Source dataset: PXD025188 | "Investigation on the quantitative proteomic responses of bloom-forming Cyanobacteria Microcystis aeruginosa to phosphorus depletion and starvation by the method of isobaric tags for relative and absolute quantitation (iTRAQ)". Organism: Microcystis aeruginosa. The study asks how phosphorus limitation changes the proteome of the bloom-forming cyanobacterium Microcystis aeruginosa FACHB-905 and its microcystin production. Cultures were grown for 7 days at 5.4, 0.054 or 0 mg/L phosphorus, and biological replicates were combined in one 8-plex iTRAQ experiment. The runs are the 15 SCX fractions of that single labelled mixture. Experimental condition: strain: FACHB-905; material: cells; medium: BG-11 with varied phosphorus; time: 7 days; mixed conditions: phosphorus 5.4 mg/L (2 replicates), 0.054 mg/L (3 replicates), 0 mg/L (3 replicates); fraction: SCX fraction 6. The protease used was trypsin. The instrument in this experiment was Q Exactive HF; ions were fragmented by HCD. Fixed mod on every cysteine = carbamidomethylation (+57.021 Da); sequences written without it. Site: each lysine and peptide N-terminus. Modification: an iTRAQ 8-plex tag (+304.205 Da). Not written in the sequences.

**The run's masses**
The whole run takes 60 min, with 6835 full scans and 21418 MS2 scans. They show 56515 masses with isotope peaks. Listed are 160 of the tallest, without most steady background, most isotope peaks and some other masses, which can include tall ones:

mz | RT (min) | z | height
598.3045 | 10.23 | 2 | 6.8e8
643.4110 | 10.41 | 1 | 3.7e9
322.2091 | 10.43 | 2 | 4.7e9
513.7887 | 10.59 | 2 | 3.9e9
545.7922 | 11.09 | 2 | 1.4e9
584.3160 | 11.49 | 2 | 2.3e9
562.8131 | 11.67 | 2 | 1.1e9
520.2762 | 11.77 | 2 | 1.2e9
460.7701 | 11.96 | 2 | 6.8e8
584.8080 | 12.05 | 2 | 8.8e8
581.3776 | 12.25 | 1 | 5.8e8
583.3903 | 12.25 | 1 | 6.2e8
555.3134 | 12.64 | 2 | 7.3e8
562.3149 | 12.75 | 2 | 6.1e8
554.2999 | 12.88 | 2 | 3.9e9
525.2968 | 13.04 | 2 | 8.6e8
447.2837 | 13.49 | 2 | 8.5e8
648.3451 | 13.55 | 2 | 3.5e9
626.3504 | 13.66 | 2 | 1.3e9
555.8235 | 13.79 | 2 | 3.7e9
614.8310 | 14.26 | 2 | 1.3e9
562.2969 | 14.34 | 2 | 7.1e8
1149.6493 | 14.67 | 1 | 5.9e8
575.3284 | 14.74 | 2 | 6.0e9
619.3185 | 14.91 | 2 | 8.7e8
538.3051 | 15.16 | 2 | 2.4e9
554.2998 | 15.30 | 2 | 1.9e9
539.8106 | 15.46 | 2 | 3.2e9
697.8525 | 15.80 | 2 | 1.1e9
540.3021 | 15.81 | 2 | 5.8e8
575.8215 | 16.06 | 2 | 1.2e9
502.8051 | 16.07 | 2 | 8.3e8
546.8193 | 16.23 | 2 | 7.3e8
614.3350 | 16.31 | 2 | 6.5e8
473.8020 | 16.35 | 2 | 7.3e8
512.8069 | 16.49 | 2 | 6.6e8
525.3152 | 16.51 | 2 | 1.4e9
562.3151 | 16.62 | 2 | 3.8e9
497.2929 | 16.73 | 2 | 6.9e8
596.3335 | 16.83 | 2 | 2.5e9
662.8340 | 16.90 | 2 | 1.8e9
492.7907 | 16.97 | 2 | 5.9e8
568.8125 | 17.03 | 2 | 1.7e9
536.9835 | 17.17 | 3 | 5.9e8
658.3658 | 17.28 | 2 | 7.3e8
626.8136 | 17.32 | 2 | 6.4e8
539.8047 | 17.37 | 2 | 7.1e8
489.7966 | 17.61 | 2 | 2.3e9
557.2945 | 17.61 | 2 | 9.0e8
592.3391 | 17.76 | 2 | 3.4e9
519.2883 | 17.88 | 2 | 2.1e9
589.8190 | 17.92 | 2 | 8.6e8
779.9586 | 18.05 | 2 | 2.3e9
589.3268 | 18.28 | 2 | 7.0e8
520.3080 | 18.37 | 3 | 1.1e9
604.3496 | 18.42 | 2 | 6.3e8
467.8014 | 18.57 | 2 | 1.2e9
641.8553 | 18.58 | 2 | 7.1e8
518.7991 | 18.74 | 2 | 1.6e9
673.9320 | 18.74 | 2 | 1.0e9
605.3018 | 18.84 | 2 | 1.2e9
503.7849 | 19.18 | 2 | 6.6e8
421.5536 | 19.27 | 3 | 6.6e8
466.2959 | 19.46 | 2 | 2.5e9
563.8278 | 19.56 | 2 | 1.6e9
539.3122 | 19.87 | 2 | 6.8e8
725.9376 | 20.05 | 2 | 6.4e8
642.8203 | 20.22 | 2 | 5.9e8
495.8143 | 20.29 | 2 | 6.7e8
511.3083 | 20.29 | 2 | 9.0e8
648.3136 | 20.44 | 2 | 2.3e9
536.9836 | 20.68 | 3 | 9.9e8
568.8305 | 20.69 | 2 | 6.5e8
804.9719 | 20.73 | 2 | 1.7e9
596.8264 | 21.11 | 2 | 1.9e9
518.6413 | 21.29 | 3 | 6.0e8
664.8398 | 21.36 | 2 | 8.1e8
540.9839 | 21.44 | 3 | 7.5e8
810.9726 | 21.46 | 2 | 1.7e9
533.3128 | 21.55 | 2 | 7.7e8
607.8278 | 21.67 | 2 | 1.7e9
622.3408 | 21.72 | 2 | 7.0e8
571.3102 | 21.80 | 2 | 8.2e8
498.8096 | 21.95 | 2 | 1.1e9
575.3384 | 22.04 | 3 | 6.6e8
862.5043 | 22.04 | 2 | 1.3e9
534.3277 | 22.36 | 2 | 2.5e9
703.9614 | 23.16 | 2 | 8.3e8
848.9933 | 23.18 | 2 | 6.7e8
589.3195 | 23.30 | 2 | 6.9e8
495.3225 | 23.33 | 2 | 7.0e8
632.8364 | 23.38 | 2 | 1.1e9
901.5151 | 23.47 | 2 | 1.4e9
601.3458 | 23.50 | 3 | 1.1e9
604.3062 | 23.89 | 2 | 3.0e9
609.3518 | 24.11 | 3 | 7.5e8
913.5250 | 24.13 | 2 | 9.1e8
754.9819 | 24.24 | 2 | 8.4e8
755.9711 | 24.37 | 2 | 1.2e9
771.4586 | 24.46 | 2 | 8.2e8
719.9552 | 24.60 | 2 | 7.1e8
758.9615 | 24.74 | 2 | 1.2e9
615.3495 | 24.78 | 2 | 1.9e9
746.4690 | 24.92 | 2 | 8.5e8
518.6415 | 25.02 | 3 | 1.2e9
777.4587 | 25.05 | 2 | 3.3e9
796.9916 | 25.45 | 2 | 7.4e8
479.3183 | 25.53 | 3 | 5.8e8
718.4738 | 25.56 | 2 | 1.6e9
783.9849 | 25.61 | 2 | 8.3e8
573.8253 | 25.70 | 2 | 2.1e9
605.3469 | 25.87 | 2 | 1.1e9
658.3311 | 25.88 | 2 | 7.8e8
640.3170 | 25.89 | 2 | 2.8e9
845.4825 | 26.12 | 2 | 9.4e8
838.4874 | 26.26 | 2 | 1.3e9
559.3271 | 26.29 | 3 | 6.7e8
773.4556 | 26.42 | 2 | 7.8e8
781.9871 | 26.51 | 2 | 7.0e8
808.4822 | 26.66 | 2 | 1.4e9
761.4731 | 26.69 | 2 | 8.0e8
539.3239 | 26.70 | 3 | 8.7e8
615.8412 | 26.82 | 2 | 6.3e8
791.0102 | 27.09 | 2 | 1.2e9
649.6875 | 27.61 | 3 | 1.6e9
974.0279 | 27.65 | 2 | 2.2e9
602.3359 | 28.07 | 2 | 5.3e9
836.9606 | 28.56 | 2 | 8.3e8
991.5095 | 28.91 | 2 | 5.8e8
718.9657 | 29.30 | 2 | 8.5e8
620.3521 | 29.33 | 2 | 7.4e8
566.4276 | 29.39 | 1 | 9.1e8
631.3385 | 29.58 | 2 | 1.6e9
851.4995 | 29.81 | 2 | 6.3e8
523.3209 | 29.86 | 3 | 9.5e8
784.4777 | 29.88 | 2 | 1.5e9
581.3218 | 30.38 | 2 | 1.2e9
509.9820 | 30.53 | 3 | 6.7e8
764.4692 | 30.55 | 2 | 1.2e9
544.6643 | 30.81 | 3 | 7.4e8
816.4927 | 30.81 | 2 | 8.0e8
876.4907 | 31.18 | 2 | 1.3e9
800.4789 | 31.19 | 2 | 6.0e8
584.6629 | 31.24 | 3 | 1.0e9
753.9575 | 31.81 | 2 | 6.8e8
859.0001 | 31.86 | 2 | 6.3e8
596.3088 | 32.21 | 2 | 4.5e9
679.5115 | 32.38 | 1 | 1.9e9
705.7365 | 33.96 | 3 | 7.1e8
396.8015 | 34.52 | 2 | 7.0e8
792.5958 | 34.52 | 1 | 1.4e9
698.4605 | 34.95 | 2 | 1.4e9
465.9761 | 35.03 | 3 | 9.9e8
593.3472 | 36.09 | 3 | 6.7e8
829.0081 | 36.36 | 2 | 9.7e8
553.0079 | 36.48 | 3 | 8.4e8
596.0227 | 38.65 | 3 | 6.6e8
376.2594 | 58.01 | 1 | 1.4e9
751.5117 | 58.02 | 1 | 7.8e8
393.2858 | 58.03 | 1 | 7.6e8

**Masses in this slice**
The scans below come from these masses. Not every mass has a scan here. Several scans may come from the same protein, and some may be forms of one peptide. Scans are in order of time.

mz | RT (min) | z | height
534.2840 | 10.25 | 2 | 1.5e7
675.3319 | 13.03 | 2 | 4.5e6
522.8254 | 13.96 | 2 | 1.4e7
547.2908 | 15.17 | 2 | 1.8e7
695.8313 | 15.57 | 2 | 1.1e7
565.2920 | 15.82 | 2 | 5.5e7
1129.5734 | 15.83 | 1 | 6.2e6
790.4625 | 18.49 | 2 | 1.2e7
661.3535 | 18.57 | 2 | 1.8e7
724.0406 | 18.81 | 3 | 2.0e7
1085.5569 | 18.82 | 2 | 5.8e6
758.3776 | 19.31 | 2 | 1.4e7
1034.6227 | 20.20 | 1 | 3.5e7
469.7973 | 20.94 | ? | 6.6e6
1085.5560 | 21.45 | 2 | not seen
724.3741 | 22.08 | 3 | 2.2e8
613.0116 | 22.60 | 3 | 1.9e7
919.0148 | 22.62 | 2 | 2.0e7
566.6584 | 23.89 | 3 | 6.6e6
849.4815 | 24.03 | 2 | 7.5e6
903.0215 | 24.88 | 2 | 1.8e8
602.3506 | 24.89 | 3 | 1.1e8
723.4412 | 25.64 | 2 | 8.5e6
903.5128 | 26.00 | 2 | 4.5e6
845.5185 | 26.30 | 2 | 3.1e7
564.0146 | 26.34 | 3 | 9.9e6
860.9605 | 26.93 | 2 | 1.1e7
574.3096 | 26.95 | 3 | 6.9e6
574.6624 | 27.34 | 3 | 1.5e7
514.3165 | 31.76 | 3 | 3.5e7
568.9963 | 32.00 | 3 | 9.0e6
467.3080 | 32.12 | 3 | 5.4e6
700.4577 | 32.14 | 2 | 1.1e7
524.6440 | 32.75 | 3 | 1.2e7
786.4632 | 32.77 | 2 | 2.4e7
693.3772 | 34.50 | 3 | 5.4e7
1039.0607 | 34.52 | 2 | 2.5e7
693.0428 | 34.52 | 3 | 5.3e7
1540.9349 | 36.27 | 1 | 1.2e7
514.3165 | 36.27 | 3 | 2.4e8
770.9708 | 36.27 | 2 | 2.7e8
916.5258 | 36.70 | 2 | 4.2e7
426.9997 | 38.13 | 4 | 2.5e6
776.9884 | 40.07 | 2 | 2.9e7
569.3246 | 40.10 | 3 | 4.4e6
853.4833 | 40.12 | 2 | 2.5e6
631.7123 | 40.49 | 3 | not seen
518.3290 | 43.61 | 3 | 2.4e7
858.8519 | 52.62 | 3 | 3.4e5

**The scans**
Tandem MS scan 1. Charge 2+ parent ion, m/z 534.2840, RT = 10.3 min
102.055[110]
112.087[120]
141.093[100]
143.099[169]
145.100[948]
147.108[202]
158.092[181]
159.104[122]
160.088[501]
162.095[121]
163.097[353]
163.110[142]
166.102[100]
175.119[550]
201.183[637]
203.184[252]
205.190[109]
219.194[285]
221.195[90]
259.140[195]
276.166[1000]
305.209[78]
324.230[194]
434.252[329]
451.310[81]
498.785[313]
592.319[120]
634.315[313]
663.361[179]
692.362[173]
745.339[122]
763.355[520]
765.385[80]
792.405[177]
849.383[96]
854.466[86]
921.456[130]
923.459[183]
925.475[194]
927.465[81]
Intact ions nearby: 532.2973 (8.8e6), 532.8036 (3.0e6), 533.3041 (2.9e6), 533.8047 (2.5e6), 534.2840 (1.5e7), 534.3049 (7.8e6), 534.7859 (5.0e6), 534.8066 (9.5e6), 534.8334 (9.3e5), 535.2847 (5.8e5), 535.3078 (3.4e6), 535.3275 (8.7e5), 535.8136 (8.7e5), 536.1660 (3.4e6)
Putative IDs:
1) ETGAETR - fairly confident
Peak annotations: y1 at 175.119, y2 at 276.166, y6 at 634.315, b1 at 434.252, b3 at 592.319, b4 at 663.361, b5 at 792.405, y1-NH3 at 158.092, y2-NH3 at 259.140, immonium E at 102.055, immonium R-NH3 at 112.087

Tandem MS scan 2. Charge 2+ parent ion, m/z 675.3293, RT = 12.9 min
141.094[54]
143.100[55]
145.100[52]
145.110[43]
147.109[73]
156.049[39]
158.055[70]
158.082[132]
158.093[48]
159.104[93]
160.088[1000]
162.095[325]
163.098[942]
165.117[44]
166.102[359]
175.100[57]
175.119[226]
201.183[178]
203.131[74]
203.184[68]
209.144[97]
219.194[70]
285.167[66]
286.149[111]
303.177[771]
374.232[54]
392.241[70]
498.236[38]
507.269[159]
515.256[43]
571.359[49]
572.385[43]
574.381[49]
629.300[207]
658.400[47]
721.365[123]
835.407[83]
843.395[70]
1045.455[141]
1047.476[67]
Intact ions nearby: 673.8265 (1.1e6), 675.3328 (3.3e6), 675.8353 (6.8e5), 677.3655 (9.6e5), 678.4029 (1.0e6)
Putative IDs:
1) SDVDNPDQR - confident
Peak annotations: y1 at 175.119, y2 at 303.177, y4 at 515.256, y5 at 629.300, y7 at 843.395, b1 at 392.241, b2 at 507.269, b4 at 721.365, b5 at 835.407, b7 at 1047.476, y1-NH3 at 158.093, y2-H2O at 285.167, y2-NH3 at 286.149, y4-NH3 at 498.236

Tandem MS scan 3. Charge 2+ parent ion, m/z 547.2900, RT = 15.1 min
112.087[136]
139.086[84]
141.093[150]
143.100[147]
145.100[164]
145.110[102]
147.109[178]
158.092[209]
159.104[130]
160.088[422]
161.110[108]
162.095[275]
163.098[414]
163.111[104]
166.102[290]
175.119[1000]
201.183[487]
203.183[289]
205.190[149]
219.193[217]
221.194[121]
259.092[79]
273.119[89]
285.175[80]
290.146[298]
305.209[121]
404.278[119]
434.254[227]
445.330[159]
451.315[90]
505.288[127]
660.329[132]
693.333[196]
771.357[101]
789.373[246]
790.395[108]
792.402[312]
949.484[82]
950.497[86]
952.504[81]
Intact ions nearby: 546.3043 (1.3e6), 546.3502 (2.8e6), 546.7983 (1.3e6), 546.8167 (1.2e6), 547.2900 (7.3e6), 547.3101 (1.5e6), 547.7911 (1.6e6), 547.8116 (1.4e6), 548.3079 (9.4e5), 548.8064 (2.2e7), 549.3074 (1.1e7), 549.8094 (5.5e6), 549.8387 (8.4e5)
Putative IDs:
1) EALGEDR - fairly confident
Peak annotations: y1 at 175.119, y2 at 290.146, y6 at 660.329, b1 at 434.254, b2 at 505.288, y1-NH3 at 158.092, y2-NH3 at 273.119, immonium R-NH3 at 112.087, cleaved tag at 305.209

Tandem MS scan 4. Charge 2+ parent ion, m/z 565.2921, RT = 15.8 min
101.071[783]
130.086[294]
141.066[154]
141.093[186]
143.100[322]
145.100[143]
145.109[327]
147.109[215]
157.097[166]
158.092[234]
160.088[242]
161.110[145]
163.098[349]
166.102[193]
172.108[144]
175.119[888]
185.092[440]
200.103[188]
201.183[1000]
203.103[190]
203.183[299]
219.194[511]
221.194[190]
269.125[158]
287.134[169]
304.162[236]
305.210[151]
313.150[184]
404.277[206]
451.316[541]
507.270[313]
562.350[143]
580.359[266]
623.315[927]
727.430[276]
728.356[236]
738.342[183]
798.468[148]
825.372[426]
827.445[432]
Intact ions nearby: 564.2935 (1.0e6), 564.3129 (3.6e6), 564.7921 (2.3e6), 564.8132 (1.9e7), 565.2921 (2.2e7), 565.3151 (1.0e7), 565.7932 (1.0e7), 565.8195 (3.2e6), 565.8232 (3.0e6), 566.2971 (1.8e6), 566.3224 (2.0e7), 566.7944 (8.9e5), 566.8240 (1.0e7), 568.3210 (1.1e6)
Putative IDs:
1) SN[+0.9840]AFTER - confident
Peak annotations: y1 at 175.119, y2 at 304.162, y5 at 623.315, y6 at 738.342, b2 at 507.270, y1-NH3 at 158.092, y2-NH3 at 287.134

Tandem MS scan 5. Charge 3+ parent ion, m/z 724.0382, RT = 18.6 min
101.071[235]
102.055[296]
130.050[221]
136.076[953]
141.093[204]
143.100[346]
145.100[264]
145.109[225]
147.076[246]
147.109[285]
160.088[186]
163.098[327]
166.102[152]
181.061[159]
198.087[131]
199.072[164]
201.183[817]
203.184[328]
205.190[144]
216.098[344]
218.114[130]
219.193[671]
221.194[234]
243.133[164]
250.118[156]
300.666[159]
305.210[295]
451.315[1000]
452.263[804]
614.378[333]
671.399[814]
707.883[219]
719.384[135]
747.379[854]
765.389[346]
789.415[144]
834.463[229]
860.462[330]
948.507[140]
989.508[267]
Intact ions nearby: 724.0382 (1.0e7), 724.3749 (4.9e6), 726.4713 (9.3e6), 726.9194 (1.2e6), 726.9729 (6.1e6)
Putative IDs:
1) ETTEIESQNYGYK - confident
Peak annotations: y1 at 451.315, y2 at 614.378, y3 at 671.399, y4 at 834.463, y5 at 948.507, b4 at 765.389, b4-H2O at 747.379, b5-H2O at 860.462, b6-H2O at 989.508, immonium Q at 101.071, immonium E at 102.055, immonium Y at 136.076, cleaved tag at 305.210

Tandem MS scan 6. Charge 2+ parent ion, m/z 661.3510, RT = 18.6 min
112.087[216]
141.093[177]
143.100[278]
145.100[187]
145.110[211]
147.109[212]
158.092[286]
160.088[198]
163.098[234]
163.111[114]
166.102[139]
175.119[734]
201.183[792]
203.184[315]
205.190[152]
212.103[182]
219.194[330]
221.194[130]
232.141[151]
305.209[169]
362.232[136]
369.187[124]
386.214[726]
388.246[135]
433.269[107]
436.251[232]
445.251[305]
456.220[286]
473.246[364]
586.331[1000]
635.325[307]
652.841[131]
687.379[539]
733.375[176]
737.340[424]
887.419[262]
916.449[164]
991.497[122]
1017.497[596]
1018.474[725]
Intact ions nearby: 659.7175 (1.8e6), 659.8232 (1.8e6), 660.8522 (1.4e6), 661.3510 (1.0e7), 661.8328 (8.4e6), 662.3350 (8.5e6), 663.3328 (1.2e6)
Putative IDs:
1) TNDIENVGR - confident
Peak annotations: y1 at 175.119, y2 at 232.141, y4 at 445.251, y6 at 687.379, y8 at 916.449, b3 at 635.325, b6 at 991.497, y1-NH3 at 158.092, p-NH3^2 at 652.841, immonium R-NH3 at 112.087

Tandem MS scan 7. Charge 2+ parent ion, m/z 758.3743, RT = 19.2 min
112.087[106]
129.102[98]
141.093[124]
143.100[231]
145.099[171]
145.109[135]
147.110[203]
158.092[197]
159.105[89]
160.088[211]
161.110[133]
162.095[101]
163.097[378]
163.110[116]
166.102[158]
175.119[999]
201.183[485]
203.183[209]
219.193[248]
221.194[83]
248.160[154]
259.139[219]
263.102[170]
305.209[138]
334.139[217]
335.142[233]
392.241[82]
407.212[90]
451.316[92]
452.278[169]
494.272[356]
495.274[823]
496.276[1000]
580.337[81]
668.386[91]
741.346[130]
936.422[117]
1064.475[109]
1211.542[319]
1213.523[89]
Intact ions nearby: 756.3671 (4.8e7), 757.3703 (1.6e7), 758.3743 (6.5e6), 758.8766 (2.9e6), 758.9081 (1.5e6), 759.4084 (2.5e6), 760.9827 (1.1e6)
Putative IDs:
1) FQGQCTISDR - fairly confident
Peak annotations: y1 at 175.119, y8 at 936.422, y9 at 1064.475, b1 at 452.278, b2 at 580.337, y1-NH3 at 158.092, immonium R-NH3 at 112.087, cleaved tag at 305.209

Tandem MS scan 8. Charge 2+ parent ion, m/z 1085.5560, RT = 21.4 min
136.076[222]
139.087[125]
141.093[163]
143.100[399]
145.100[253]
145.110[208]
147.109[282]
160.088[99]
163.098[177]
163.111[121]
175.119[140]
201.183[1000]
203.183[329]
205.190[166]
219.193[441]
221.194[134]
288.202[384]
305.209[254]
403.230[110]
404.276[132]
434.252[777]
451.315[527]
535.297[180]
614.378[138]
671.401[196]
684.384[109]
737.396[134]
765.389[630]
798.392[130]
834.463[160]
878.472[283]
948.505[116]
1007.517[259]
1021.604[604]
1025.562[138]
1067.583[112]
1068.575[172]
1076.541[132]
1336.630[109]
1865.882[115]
Same neutral mass as scan 5, in a different charge state, but 3 min later. Shared peaks include scan 5's b4, y1, y2, y3, y4 and y5.
Putative IDs:
1) ETTEIESQNYGYK - confident
Peak annotations: y1 at 451.315, y2 at 614.378, y3 at 671.401, y4 at 834.463, y5 at 948.505, b1 at 434.252, b2 at 535.297, b4 at 765.389, b5 at 878.472, b6 at 1007.517, b9 at 1336.630, a4 at 737.396, p-H2O^2 at 1076.541, immonium Y at 136.076, cleaved tag at 305.209

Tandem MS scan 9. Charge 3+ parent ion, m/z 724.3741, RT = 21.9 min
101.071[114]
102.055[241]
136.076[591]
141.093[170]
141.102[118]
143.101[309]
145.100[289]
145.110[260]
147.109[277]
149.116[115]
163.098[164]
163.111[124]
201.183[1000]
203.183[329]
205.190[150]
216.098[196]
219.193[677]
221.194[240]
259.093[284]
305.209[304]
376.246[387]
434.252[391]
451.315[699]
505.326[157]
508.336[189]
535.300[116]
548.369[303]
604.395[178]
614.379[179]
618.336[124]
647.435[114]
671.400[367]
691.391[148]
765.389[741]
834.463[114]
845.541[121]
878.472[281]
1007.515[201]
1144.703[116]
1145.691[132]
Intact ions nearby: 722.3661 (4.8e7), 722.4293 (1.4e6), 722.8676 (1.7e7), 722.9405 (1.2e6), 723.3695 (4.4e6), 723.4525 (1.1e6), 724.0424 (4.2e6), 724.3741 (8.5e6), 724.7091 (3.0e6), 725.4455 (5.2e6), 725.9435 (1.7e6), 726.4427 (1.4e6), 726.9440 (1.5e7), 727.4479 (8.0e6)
Putative IDs:
1) ETTEIESQNYGYK with an M+1 precursor - fairly confident
Peak annotations: y1 at 451.315, y2 at 614.379, y3 at 671.400, y4 at 834.463, b1 at 434.252, b2 at 535.300, b4 at 765.389, b5 at 878.472, b6 at 1007.515, b3-H2O at 618.336, immonium Q at 101.071, immonium E at 102.055, immonium Y at 136.076, cleaved tag at 305.209

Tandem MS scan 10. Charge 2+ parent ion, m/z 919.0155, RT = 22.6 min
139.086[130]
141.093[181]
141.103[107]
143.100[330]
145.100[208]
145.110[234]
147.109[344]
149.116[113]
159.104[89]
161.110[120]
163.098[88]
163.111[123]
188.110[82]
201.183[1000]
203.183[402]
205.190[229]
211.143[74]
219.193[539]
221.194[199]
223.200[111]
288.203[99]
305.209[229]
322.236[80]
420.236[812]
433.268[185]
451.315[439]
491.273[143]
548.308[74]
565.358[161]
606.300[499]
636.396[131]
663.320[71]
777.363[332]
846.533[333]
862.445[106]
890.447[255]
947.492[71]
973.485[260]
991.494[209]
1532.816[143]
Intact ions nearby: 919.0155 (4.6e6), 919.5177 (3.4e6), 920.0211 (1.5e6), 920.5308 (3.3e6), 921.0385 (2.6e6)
Putative IDs:
1) DADGNLTPLANK - confident
Peak annotations: y1 at 451.315, y2 at 565.358, y3 at 636.396, y5 at 846.533, b1 at 420.236, b2 at 491.273, b3 at 606.300, b4 at 663.320, b5 at 777.363, b6 at 890.447, b7 at 991.494, b7-H2O at 973.485, cleaved tag at 305.209

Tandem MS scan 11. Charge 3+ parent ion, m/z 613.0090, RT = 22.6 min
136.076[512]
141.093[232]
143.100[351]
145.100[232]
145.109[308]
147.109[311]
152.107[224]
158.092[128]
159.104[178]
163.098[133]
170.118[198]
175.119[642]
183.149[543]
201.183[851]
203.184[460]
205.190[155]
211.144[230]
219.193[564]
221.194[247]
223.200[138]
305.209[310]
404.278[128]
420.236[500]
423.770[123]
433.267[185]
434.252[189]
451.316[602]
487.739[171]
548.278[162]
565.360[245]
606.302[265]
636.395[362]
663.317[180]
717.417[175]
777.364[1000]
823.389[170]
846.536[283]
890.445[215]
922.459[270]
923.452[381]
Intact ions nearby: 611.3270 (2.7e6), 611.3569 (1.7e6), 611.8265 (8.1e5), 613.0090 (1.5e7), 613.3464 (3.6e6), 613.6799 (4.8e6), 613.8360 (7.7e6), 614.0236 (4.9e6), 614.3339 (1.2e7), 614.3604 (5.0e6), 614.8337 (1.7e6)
Same neutral mass as scan 10, in a different charge state and at about the same time. Shared peaks include that scan's b3, b4, b5, b6, y1, y2, y3 and y5.
Putative IDs:
1) DADGNLTPLANK - confident
Peak annotations: y1 at 451.316, y2 at 565.360, y3 at 636.395, y5 at 846.536, y5^2 at 423.770, b1 at 420.236, b3 at 606.302, b4 at 663.317, b5 at 777.364, b6 at 890.445, cleaved tag at 305.209

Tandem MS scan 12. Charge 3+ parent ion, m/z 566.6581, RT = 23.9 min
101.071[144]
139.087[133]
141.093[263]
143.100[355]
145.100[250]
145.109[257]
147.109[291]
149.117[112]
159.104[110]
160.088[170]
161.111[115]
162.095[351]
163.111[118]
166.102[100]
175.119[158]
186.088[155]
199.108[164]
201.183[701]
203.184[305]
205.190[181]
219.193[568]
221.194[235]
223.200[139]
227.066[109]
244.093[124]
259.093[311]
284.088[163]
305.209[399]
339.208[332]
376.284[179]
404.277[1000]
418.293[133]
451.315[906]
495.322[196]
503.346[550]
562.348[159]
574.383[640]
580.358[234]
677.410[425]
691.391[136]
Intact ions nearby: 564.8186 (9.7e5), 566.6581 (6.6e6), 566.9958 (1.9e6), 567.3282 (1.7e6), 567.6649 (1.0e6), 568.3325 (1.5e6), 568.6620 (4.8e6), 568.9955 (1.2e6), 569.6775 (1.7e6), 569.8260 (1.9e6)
Putative IDs:
1) VVAFGQDPQ[+0.9840]K - confident
Peak annotations: y1 at 451.315, y2 at 580.358, y3 at 677.410, y3^2 at 339.208, b1 at 404.277, b2 at 503.346, b3 at 574.383, y2-H2O at 562.348, a1 at 376.284, immonium Q at 101.071, cleaved tag at 305.209

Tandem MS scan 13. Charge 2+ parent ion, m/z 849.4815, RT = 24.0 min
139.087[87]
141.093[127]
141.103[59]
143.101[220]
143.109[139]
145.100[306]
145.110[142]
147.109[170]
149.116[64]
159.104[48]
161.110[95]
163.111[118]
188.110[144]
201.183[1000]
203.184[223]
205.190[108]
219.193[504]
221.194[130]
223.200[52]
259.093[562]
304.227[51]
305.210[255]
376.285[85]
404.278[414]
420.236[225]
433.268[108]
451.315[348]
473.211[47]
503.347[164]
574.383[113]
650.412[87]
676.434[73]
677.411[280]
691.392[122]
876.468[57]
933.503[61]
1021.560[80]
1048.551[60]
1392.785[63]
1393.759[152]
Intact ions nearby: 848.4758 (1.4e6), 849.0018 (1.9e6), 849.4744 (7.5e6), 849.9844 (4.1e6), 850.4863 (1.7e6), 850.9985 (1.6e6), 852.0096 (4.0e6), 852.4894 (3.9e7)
Same neutral mass as scan 12, in a different charge state and at about the same time. The peaks in common include scan 12's b1, b2, b3, y1 and y3.
Putative IDs:
1) VVAFGQDPQ[+0.9840]K - fairly confident
Peak annotations: y1 at 451.315, y3 at 677.411, b1 at 404.278, b2 at 503.347, b3 at 574.383, b7 at 1021.560, a1 at 376.285, cleaved tag at 305.210

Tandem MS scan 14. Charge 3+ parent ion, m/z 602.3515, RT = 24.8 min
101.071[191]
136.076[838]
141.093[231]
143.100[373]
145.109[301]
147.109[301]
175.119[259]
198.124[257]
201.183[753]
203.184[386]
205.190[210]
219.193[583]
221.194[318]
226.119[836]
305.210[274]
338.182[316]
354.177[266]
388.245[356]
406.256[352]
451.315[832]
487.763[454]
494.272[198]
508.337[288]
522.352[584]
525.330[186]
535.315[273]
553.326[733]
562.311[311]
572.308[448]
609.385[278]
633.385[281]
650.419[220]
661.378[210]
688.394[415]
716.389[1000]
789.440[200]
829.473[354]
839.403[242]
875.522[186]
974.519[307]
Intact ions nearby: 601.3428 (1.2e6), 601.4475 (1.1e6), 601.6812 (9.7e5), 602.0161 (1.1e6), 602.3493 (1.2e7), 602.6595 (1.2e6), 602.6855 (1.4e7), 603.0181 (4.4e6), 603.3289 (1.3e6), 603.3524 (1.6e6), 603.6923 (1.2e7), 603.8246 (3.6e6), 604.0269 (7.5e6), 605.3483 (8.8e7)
Putative IDs:
1) TFYLTPQQAK - confident
Peak annotations: y1 at 451.315, y2 at 522.352, y5 at 875.522, b1 at 406.256, b2 at 553.326, b3 at 716.389, b4 at 829.473, y3-NH3 at 633.385, b2-H2O at 535.315, a2 at 525.330, a3 at 688.394, int(PQ-CO) at 198.124, int(PQ) at 226.119, int(PQQ) at 354.177, immonium Q at 101.071, immonium Y at 136.076, cleaved tag at 305.210

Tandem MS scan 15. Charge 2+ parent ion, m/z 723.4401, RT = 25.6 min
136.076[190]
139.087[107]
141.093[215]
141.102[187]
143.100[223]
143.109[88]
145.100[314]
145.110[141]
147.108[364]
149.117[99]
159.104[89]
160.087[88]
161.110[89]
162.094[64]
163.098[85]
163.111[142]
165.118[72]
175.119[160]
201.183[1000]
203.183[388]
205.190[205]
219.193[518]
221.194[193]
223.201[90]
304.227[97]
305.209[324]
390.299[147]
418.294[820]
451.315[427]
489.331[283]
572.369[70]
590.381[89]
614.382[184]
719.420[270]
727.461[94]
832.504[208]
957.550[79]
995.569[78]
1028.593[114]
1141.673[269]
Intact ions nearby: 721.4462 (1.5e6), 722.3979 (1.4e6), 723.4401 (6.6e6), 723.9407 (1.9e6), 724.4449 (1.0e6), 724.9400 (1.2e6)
Putative IDs:
1) LATELYK - confident
Peak annotations: y1 at 451.315, y2 at 614.382, y3 at 727.461, y5 at 957.550, y6 at 1028.593, b1 at 418.294, b2 at 489.331, b3 at 590.381, b4 at 719.420, b5 at 832.504, b6 at 995.569, b3-H2O at 572.369, a1 at 390.299, immonium Y at 136.076, cleaved tag at 305.209

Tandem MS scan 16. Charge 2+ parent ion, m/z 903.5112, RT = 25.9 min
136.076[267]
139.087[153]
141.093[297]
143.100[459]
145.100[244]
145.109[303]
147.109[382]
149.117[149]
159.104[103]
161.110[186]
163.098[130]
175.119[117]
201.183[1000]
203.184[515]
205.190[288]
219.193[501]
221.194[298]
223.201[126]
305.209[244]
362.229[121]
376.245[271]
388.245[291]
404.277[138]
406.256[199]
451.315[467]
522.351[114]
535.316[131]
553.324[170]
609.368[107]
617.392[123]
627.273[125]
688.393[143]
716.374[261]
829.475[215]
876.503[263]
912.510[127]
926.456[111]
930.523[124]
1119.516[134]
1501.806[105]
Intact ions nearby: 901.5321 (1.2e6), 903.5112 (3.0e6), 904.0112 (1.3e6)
Relative to scan 14, this peptide measures about 0.98 Da heavier. Shared peaks include scan 14's b1, b2, b4, y1 and y2. Moved by the same mass: scan 14's y5 to 876.503.
Putative IDs:
1) TFYLTPQQ[+0.9840]AK - tentative
2) TFYLTPQ[+0.9840]QAK - tentative
The peaks do not settle the modification site.
Peak annotations for the leading candidate: y1 at 451.315, y2 at 522.351, y5 at 876.503, b1 at 406.256, b2 at 553.324, b4 at 829.475, b5 at 930.523, b2-H2O at 535.316, b5-H2O at 912.510, a3 at 688.393, immonium Y at 136.076, cleaved tag at 305.209

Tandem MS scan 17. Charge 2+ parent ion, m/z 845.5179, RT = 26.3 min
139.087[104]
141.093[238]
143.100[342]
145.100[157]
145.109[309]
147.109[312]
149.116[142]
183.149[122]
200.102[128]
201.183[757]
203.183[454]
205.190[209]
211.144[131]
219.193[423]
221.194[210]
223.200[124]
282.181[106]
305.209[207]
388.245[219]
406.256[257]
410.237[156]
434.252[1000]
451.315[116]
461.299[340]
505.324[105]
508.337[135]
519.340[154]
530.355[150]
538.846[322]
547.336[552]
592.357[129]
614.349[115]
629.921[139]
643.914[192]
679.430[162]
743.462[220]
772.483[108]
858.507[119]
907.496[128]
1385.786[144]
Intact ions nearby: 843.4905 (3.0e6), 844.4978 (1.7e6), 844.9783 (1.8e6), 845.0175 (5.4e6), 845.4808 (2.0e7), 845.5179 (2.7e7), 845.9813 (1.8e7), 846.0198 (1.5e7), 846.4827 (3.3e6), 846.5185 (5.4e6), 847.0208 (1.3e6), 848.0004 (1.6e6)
Putative IDs:
1) ELPKPLAQVS - fairly confident
Peak annotations: y6 at 614.349, b1 at 434.252, b2 at 547.336, b6^2 at 643.914, b7^2 at 679.430, b8^2 at 743.462, a1 at 406.256, a2 at 519.340, int(PLA) at 282.181, int(PLAQ) at 410.237, cleaved tag at 305.209

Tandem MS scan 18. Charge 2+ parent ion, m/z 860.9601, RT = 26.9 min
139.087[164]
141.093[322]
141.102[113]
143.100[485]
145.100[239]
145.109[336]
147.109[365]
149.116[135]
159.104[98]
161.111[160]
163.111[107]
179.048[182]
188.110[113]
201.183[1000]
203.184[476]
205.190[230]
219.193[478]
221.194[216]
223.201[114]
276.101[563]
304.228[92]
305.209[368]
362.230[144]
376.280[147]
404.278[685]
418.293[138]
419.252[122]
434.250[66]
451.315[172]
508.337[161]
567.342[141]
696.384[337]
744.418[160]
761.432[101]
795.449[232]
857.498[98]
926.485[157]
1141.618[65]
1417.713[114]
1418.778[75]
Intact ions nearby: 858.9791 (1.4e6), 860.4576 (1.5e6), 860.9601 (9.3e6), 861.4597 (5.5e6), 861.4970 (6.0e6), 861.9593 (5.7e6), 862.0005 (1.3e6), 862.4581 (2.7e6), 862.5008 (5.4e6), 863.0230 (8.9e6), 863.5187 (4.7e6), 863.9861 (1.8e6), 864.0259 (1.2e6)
Putative IDs:
1) VYEVMSKPC - confident
Peak annotations: y1 at 179.048, y2 at 276.101, b1 at 404.278, b2 at 567.342, b3 at 696.384, b4 at 795.449, b5 at 926.485, a1 at 376.280, cleaved tag at 305.209

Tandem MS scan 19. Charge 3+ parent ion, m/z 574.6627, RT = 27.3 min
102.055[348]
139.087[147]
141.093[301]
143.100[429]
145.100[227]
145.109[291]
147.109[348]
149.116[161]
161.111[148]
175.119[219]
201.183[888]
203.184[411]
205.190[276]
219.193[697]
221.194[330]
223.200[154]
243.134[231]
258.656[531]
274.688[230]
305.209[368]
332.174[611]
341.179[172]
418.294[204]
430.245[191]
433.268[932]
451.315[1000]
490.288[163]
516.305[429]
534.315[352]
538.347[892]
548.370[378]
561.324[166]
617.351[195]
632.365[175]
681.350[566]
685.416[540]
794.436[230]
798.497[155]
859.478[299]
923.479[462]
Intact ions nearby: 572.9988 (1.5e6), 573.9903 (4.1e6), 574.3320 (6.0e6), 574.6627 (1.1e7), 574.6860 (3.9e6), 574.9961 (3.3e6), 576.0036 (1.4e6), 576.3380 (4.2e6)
Putative IDs:
1) QTM[+15.9949]LEIFSK with an M+1 precursor - confident
Peak annotations: y1 at 451.315, y2 at 538.347, y3 at 685.416, y4 at 798.497, b1 at 433.268, b2 at 534.315, b3 at 681.350, b4 at 794.436, b5 at 923.479, b2-H2O at 516.305, b3-CH4SO at 617.351, b5-CH4SO at 859.478, immonium E at 102.055, cleaved tag at 305.209

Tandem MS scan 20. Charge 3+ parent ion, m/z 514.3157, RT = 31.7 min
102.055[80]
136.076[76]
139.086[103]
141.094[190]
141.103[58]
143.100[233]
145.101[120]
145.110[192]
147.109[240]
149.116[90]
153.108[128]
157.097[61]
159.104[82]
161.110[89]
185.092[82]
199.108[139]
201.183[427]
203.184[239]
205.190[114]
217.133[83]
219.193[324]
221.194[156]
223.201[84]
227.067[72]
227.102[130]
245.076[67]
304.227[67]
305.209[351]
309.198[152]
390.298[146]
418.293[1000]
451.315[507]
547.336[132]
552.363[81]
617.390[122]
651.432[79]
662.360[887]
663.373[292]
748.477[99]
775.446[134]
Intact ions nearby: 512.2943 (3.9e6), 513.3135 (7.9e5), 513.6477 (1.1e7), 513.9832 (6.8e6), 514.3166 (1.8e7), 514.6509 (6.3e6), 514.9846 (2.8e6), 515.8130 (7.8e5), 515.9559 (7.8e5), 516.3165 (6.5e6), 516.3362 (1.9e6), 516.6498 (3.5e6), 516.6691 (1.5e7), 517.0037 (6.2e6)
Putative IDs:
1) IEDLLTTK - confident
Peak annotations: y1 at 451.315, y2 at 552.363, b1 at 418.293, b2 at 547.336, b3 at 662.360, b4 at 775.446, y4-H2O at 748.477, a1 at 390.298, immonium E at 102.055, cleaved tag at 305.209

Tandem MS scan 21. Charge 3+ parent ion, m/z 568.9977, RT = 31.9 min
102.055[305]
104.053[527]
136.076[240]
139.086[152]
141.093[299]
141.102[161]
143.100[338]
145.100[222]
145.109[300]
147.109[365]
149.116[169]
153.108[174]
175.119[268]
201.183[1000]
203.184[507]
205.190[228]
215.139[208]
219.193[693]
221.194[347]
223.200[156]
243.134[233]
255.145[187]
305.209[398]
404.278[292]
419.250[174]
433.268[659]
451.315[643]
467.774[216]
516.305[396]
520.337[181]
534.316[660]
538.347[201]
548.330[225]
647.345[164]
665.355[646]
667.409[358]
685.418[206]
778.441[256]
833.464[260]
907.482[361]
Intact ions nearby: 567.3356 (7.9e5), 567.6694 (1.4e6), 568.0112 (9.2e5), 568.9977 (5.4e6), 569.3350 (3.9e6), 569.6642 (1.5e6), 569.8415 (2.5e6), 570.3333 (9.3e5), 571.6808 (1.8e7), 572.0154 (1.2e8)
Putative IDs:
1) QTMLEIFSK - confident
Peak annotations: y1 at 451.315, y2 at 538.347, y3 at 685.418, b1 at 433.268, b2 at 534.316, b3 at 665.355, b4 at 778.441, b5 at 907.482, y2-H2O at 520.337, y3-H2O at 667.409, b2-H2O at 516.305, b3-H2O at 647.345, immonium E at 102.055, immonium M at 104.053, cleaved tag at 305.209

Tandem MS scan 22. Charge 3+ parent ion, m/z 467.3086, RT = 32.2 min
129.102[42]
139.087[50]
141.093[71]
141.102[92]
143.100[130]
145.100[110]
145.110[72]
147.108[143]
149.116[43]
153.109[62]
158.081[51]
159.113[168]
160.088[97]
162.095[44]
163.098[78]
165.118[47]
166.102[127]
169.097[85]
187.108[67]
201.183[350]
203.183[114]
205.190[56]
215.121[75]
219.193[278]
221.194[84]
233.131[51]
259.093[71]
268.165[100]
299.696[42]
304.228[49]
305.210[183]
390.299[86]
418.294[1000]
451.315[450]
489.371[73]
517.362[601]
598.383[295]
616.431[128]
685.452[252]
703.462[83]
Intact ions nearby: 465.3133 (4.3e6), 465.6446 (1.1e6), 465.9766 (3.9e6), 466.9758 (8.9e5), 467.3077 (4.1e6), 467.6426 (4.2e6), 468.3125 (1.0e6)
Putative IDs:
1) LVVSVFK - confident
Peak annotations: y1 at 451.315, y2 at 598.383, y2^2 at 299.696, b1 at 418.294, b2 at 517.362, b3 at 616.431, b4 at 703.462, b4-H2O at 685.452, a1 at 390.299, a2 at 489.371, int(VS-CO) at 159.113, int(VS-H2O) at 169.097, int(VS) at 187.108, cleaved tag at 305.210

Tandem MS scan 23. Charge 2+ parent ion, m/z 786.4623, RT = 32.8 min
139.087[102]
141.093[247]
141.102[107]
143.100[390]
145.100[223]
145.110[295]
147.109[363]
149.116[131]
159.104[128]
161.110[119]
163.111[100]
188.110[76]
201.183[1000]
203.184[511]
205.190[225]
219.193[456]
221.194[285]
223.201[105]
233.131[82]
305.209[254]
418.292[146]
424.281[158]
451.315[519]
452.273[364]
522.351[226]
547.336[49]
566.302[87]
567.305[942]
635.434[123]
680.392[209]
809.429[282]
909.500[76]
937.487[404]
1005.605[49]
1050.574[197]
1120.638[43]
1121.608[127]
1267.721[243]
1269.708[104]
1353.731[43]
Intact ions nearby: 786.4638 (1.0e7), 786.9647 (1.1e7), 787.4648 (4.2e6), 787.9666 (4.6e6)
Putative IDs:
1) FDLEQLAK - confident
Peak annotations: y1 at 451.315, y2 at 522.351, y3 at 635.434, y7 at 1120.638, b1 at 452.273, b2 at 567.305, b3 at 680.392, b4 at 809.429, b5 at 937.487, b6 at 1050.574, b7 at 1121.608, a1 at 424.281, cleaved tag at 305.209

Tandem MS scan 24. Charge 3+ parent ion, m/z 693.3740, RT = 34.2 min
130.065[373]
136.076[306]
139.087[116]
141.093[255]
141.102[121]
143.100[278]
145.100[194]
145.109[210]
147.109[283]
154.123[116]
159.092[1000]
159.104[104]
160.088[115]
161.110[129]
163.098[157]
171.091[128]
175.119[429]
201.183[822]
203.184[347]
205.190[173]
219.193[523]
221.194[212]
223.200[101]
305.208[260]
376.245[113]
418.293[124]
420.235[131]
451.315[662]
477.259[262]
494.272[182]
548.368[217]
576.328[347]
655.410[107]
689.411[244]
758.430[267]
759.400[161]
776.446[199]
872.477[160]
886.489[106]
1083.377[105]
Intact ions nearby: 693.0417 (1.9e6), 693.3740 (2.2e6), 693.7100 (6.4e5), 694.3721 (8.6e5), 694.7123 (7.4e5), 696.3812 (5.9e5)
Putative IDs:
1) GDVISWASAGSSGFK with an M+1 precursor - confident
Peak annotations: y1 at 451.315, y3 at 655.410, y6 at 886.489, b2 at 477.259, b3 at 576.328, b4 at 689.411, b5 at 776.446, b5-H2O at 758.430, immonium W at 159.092

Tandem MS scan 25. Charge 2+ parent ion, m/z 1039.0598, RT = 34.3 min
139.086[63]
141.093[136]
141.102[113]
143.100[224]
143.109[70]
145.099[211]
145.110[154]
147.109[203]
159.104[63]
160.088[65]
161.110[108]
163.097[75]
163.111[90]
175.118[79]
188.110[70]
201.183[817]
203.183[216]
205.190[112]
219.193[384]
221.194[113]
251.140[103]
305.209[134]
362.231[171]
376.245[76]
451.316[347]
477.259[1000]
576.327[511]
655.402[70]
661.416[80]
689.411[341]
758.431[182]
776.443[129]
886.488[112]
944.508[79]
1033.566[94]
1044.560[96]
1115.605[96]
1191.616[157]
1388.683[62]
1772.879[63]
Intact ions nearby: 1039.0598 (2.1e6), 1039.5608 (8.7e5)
Putative IDs:
1) GDVISWASAGSSGFK - confident
Peak annotations: y1 at 451.316, y3 at 655.402, y6 at 886.488, y8 at 1044.560, y9 at 1115.605, b1 at 362.231, b2 at 477.259, b3 at 576.327, b4 at 689.411, b5 at 776.443, b7 at 1033.566, b9 at 1191.616, b5-H2O at 758.431, b6-H2O at 944.508, a4 at 661.416, cleaved tag at 305.209

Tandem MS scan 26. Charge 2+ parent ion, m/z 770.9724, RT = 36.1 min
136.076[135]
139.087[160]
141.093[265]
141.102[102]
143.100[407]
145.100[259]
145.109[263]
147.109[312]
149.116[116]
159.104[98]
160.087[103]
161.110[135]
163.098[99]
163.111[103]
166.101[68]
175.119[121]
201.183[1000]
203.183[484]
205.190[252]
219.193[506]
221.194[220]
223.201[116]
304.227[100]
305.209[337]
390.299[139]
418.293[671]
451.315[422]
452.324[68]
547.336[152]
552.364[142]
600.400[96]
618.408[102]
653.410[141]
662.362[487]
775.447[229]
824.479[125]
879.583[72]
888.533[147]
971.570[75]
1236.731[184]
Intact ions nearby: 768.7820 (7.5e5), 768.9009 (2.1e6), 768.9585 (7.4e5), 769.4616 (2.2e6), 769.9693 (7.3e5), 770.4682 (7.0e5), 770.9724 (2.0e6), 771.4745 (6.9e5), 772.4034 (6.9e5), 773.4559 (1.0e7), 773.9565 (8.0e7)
The same neutral mass as scan 20, at another charge, but 4 min later. Recurring here: that scan's b1, b2, b3, b4, y1 and y2.
Putative IDs:
1) IEDLLTTK - confident
Peak annotations: y1 at 451.315, y2 at 552.364, y3 at 653.410, y5 at 879.583, b1 at 418.293, b2 at 547.336, b3 at 662.362, b4 at 775.447, b5 at 888.533, b6-H2O at 971.570, a1 at 390.299, cleaved tag at 305.209

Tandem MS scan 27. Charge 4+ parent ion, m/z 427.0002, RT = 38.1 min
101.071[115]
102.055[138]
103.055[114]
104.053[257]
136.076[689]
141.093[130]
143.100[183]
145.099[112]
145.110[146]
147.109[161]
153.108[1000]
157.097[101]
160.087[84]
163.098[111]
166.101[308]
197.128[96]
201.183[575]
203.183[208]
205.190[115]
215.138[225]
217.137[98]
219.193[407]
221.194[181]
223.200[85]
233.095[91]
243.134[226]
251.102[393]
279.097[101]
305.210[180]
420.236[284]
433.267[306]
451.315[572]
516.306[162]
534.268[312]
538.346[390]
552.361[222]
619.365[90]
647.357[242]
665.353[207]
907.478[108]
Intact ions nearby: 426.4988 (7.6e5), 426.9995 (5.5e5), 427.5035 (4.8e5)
Same neutral mass as scan 21, in a different charge state, but 6 min later. The peaks in common include that scan's b1, b3, b5, y1 and y2.
Putative IDs:
1) QTMLEIFSK - confident
Peak annotations: y1 at 451.315, y2 at 538.346, b1 at 433.267, b3 at 665.353, b5 at 907.478, b2-H2O at 516.306, immonium Q at 101.071, immonium E at 102.055, immonium M at 104.053, cleaved tag at 305.210

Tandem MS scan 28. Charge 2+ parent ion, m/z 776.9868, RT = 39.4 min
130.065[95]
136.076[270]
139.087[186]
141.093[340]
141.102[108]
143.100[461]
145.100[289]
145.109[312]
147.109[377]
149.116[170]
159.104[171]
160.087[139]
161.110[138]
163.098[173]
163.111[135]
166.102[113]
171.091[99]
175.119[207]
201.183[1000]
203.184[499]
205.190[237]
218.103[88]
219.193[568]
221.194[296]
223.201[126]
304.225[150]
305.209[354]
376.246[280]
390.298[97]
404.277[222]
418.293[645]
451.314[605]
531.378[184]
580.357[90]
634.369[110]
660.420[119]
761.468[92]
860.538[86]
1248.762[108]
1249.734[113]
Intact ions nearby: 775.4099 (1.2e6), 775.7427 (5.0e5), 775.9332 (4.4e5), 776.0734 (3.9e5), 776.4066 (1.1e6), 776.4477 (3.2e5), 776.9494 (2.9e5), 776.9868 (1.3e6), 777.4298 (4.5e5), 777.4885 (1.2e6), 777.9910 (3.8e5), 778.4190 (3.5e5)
Putative IDs:
1) LLESILEK - confident
Peak annotations: y1 at 451.314, y2 at 580.357, b1 at 418.293, b2 at 531.378, b3 at 660.420, b5 at 860.538, a1 at 390.298, cleaved tag at 305.209

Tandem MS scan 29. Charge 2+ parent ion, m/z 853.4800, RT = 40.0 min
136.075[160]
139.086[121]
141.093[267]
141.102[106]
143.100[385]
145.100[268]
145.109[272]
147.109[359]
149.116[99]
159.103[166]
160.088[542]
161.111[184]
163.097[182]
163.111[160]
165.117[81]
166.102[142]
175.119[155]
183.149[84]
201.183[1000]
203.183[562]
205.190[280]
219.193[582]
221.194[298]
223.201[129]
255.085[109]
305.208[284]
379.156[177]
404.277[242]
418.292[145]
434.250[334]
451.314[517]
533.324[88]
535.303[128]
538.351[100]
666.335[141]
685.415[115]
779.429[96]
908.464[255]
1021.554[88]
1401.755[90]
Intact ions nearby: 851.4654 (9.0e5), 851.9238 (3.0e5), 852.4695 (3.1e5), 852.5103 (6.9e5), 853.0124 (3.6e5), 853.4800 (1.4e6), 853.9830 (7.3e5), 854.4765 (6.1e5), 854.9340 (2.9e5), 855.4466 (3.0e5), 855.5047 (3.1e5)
Compared with scan 27, this peptide measures about 0.97 Da heavier. Shared peaks include that scan's y1 and y2. Moved by the same mass: that scan's b1 to 434.250, b3 to 666.335, b5 to 908.464.
Putative IDs:
1) Q[+0.9840]TMLEIFSK - confident
Peak annotations: y1 at 451.314, y2 at 538.351, y3 at 685.415, b1 at 434.250, b2 at 535.303, b3 at 666.335, b4 at 779.429, b5 at 908.464, b6 at 1021.554

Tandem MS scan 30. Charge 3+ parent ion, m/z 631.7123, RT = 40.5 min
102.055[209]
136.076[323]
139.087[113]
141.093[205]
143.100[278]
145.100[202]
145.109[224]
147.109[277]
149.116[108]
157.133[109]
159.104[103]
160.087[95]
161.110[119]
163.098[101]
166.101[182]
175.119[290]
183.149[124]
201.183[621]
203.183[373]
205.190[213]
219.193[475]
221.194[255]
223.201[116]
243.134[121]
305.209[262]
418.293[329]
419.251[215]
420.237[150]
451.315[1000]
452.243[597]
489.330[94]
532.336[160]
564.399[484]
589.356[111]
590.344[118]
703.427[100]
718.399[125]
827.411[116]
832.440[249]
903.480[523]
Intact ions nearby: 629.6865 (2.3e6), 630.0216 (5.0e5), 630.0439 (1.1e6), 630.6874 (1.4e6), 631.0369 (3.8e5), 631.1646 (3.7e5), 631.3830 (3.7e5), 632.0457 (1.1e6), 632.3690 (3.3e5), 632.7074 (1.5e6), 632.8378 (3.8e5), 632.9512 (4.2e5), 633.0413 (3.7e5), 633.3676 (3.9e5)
Putative IDs:
1) NLGENAIEAILK - confident
Peak annotations: y1 at 451.315, y2 at 564.399, b1 at 419.251, b2 at 532.336, b3 at 589.356, b4 at 718.399, b5 at 832.440, b6 at 903.480, immonium E at 102.055, cleaved tag at 305.209

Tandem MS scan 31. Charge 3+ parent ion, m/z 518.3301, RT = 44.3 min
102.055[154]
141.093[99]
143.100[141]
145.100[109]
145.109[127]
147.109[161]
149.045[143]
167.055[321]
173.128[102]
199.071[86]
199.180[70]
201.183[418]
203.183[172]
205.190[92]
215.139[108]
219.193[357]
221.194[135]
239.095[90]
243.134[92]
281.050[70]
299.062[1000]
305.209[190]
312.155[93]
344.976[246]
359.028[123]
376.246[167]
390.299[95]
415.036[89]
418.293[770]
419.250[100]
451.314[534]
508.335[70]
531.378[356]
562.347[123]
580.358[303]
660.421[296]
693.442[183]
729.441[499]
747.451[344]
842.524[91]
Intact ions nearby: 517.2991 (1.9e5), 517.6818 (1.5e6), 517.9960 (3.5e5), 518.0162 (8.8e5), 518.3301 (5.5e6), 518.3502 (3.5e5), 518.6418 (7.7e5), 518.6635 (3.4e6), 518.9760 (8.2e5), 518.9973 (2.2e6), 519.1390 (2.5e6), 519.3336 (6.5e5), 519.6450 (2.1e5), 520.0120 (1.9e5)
Same neutral mass as scan 28, in a different charge state, but 5 min later. The peaks in common include that scan's b1, b2, b3, y1 and y2.
Putative IDs:
1) LLESILEK - confident
Peak annotations: y1 at 451.314, y2 at 580.358, y3 at 693.442, b1 at 418.293, b2 at 531.378, b3 at 660.421, b4 at 747.451, y2-H2O at 562.347, b4-H2O at 729.441, b5-H2O at 842.524, a1 at 390.299, int(LE-CO) at 215.139, int(LE) at 243.134, immonium E at 102.055, cleaved tag at 305.209

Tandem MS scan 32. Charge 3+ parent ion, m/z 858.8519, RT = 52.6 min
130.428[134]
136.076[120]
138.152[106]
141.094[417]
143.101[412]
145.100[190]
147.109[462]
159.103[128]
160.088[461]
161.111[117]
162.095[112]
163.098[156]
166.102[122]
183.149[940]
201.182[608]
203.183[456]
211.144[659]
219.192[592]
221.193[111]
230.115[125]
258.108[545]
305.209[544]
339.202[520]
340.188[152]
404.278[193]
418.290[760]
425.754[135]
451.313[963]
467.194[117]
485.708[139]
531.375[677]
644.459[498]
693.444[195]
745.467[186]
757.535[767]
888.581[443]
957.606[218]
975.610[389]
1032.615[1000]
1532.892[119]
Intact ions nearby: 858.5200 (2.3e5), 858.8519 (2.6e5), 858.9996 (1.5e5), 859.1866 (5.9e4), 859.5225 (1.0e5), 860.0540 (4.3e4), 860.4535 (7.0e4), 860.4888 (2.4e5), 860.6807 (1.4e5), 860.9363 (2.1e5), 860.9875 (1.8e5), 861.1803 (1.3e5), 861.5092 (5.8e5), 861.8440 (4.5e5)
Putative IDs:
1) IIILMSPLQEVPIELEK with an M+1 precursor - confident
Peak annotations: y1 at 451.313, y3 at 693.444, y6 at 1032.615, b1 at 418.290, b2 at 531.375, b3 at 644.459, b4 at 757.535, b5 at 888.581, b6 at 975.610, b6-H2O at 957.606, cleaved tag at 305.209

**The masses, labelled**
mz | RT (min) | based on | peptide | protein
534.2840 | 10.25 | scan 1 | ETGAETR | pfkA
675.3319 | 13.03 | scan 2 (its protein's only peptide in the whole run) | SDVDNPDQR | mcyH (rests on one peptide)
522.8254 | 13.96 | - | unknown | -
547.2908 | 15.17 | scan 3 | EALGEDR | pfkA
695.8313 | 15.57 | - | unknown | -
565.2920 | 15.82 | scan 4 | SN[+0.9840]AFTER | Uncharacterized AAA domain-containing protein ycf46 (B0JIK4)
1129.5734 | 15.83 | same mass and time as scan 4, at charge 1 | SN[+0.9840]AFTER | Uncharacterized AAA domain-containing protein ycf46 (B0JIK4)
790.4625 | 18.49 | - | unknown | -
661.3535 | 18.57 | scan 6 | TNDIENVGR | alaS
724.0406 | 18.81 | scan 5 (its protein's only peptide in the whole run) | ETTEIESQNYGYK | psbA1 (rests on one peptide)
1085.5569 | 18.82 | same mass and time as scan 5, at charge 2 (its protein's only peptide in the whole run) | ETTEIESQNYGYK | psbA1 (rests on one peptide)
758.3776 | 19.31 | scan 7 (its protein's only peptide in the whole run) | FQGQCTISDR | aroC (rests on one peptide)
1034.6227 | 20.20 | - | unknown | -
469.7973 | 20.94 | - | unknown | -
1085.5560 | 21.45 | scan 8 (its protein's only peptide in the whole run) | ETTEIESQNYGYK | psbA1 (rests on one peptide)
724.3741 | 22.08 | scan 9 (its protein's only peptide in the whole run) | ETTEIESQNYGYK with an M+1 precursor | psbA1 (rests on one peptide)
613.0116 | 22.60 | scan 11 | DADGNLTPLANK | alaS
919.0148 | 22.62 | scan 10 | DADGNLTPLANK | alaS
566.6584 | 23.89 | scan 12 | VVAFGQDPQ[+0.9840]K | CP12 polypeptide (B0JJ31)
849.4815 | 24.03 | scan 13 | VVAFGQDPQ[+0.9840]K | CP12 polypeptide (B0JJ31)
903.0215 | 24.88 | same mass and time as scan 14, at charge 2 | TFYLTPQQAK | clpP
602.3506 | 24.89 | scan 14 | TFYLTPQQAK | clpP
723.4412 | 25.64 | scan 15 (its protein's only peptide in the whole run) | LATELYK | psaM (rests on one peptide)
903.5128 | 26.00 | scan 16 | TFYLTPQQ[+0.9840]AK (site uncertain) | clpP
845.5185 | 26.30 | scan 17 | ELPKPLAQVS | clpP
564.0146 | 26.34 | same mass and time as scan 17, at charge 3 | ELPKPLAQVS | clpP
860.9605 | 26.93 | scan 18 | VYEVMSKPC | CP12 polypeptide (B0JJ31)
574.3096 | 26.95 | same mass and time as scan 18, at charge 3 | VYEVMSKPC | CP12 polypeptide (B0JJ31)
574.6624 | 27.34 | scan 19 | QTM[+15.9949]LEIFSK with an M+1 precursor | clpP
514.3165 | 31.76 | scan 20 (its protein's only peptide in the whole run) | IEDLLTTK | frr (rests on one peptide)
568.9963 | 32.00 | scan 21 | QTMLEIFSK | clpP
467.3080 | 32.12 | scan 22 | LVVSVFK | alaS
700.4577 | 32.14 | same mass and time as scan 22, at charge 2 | LVVSVFK | alaS
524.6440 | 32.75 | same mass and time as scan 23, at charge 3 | FDLEQLAK | Uncharacterized AAA domain-containing protein ycf46 (B0JIK4)
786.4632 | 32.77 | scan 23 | FDLEQLAK | Uncharacterized AAA domain-containing protein ycf46 (B0JIK4)
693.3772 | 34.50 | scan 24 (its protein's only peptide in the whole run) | GDVISWASAGSSGFK with an M+1 precursor | rpsK (rests on one peptide)
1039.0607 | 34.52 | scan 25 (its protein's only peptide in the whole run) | GDVISWASAGSSGFK | rpsK (rests on one peptide)
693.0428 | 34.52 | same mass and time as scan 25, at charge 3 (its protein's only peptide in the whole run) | GDVISWASAGSSGFK | rpsK (rests on one peptide)
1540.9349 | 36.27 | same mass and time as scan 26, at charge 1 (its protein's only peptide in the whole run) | IEDLLTTK | frr (rests on one peptide)
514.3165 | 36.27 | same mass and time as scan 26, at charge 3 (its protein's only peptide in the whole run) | IEDLLTTK | frr (rests on one peptide)
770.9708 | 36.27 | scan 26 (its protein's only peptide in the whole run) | IEDLLTTK | frr (rests on one peptide)
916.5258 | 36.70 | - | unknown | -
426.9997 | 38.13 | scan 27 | QTMLEIFSK | clpP
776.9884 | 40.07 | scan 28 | LLESILEK | alaS
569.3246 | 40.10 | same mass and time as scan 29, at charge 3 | Q[+0.9840]TMLEIFSK | clpP
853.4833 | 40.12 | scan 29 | Q[+0.9840]TMLEIFSK | clpP
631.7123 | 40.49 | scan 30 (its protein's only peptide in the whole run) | NLGENAIEAILK | dnaE (rests on one peptide)
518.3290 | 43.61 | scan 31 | LLESILEK | alaS
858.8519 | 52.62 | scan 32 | IIILMSPLQEVPIELEK with an M+1 precursor | Uncharacterized AAA domain-containing protein ycf46 (B0JIK4)

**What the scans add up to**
- Scans 1 and 3: 2 peptides of ATP-dependent 6-phosphofructokinase (pfkA, B0JY55). These scans cover residues 251-257 and 272-278 of its 360 residues.
- Scans 4, 23 and 32: 3 peptides of Uncharacterized AAA domain-containing protein ycf46 (MAE_26800, B0JIK4). These scans cover residues 116-132, 245-251 and 419-426 of its 503 residues.
- Scans 6, 10, 11, 22, 28 and 31: 4 peptides of Alanine--tRNA ligase (alaS, B0JI84). These scans cover residues 72-80, 123-129, 208-219 and 368-375 of its 874 residues.
- Scans 12, 13 and 18: 2 peptides of CP12 polypeptide (MAE_59170, B0JJ31). These scans cover residues 52-61 and 64-72 of its 197 residues.
- Scans 14, 16, 17, 19, 21, 27 and 29: 3 peptides of ATP-dependent Clp protease proteolytic subunit (clpP, B0JHX9). These scans cover residues 172-180, 196-205 and 219-228 of its 228 residues.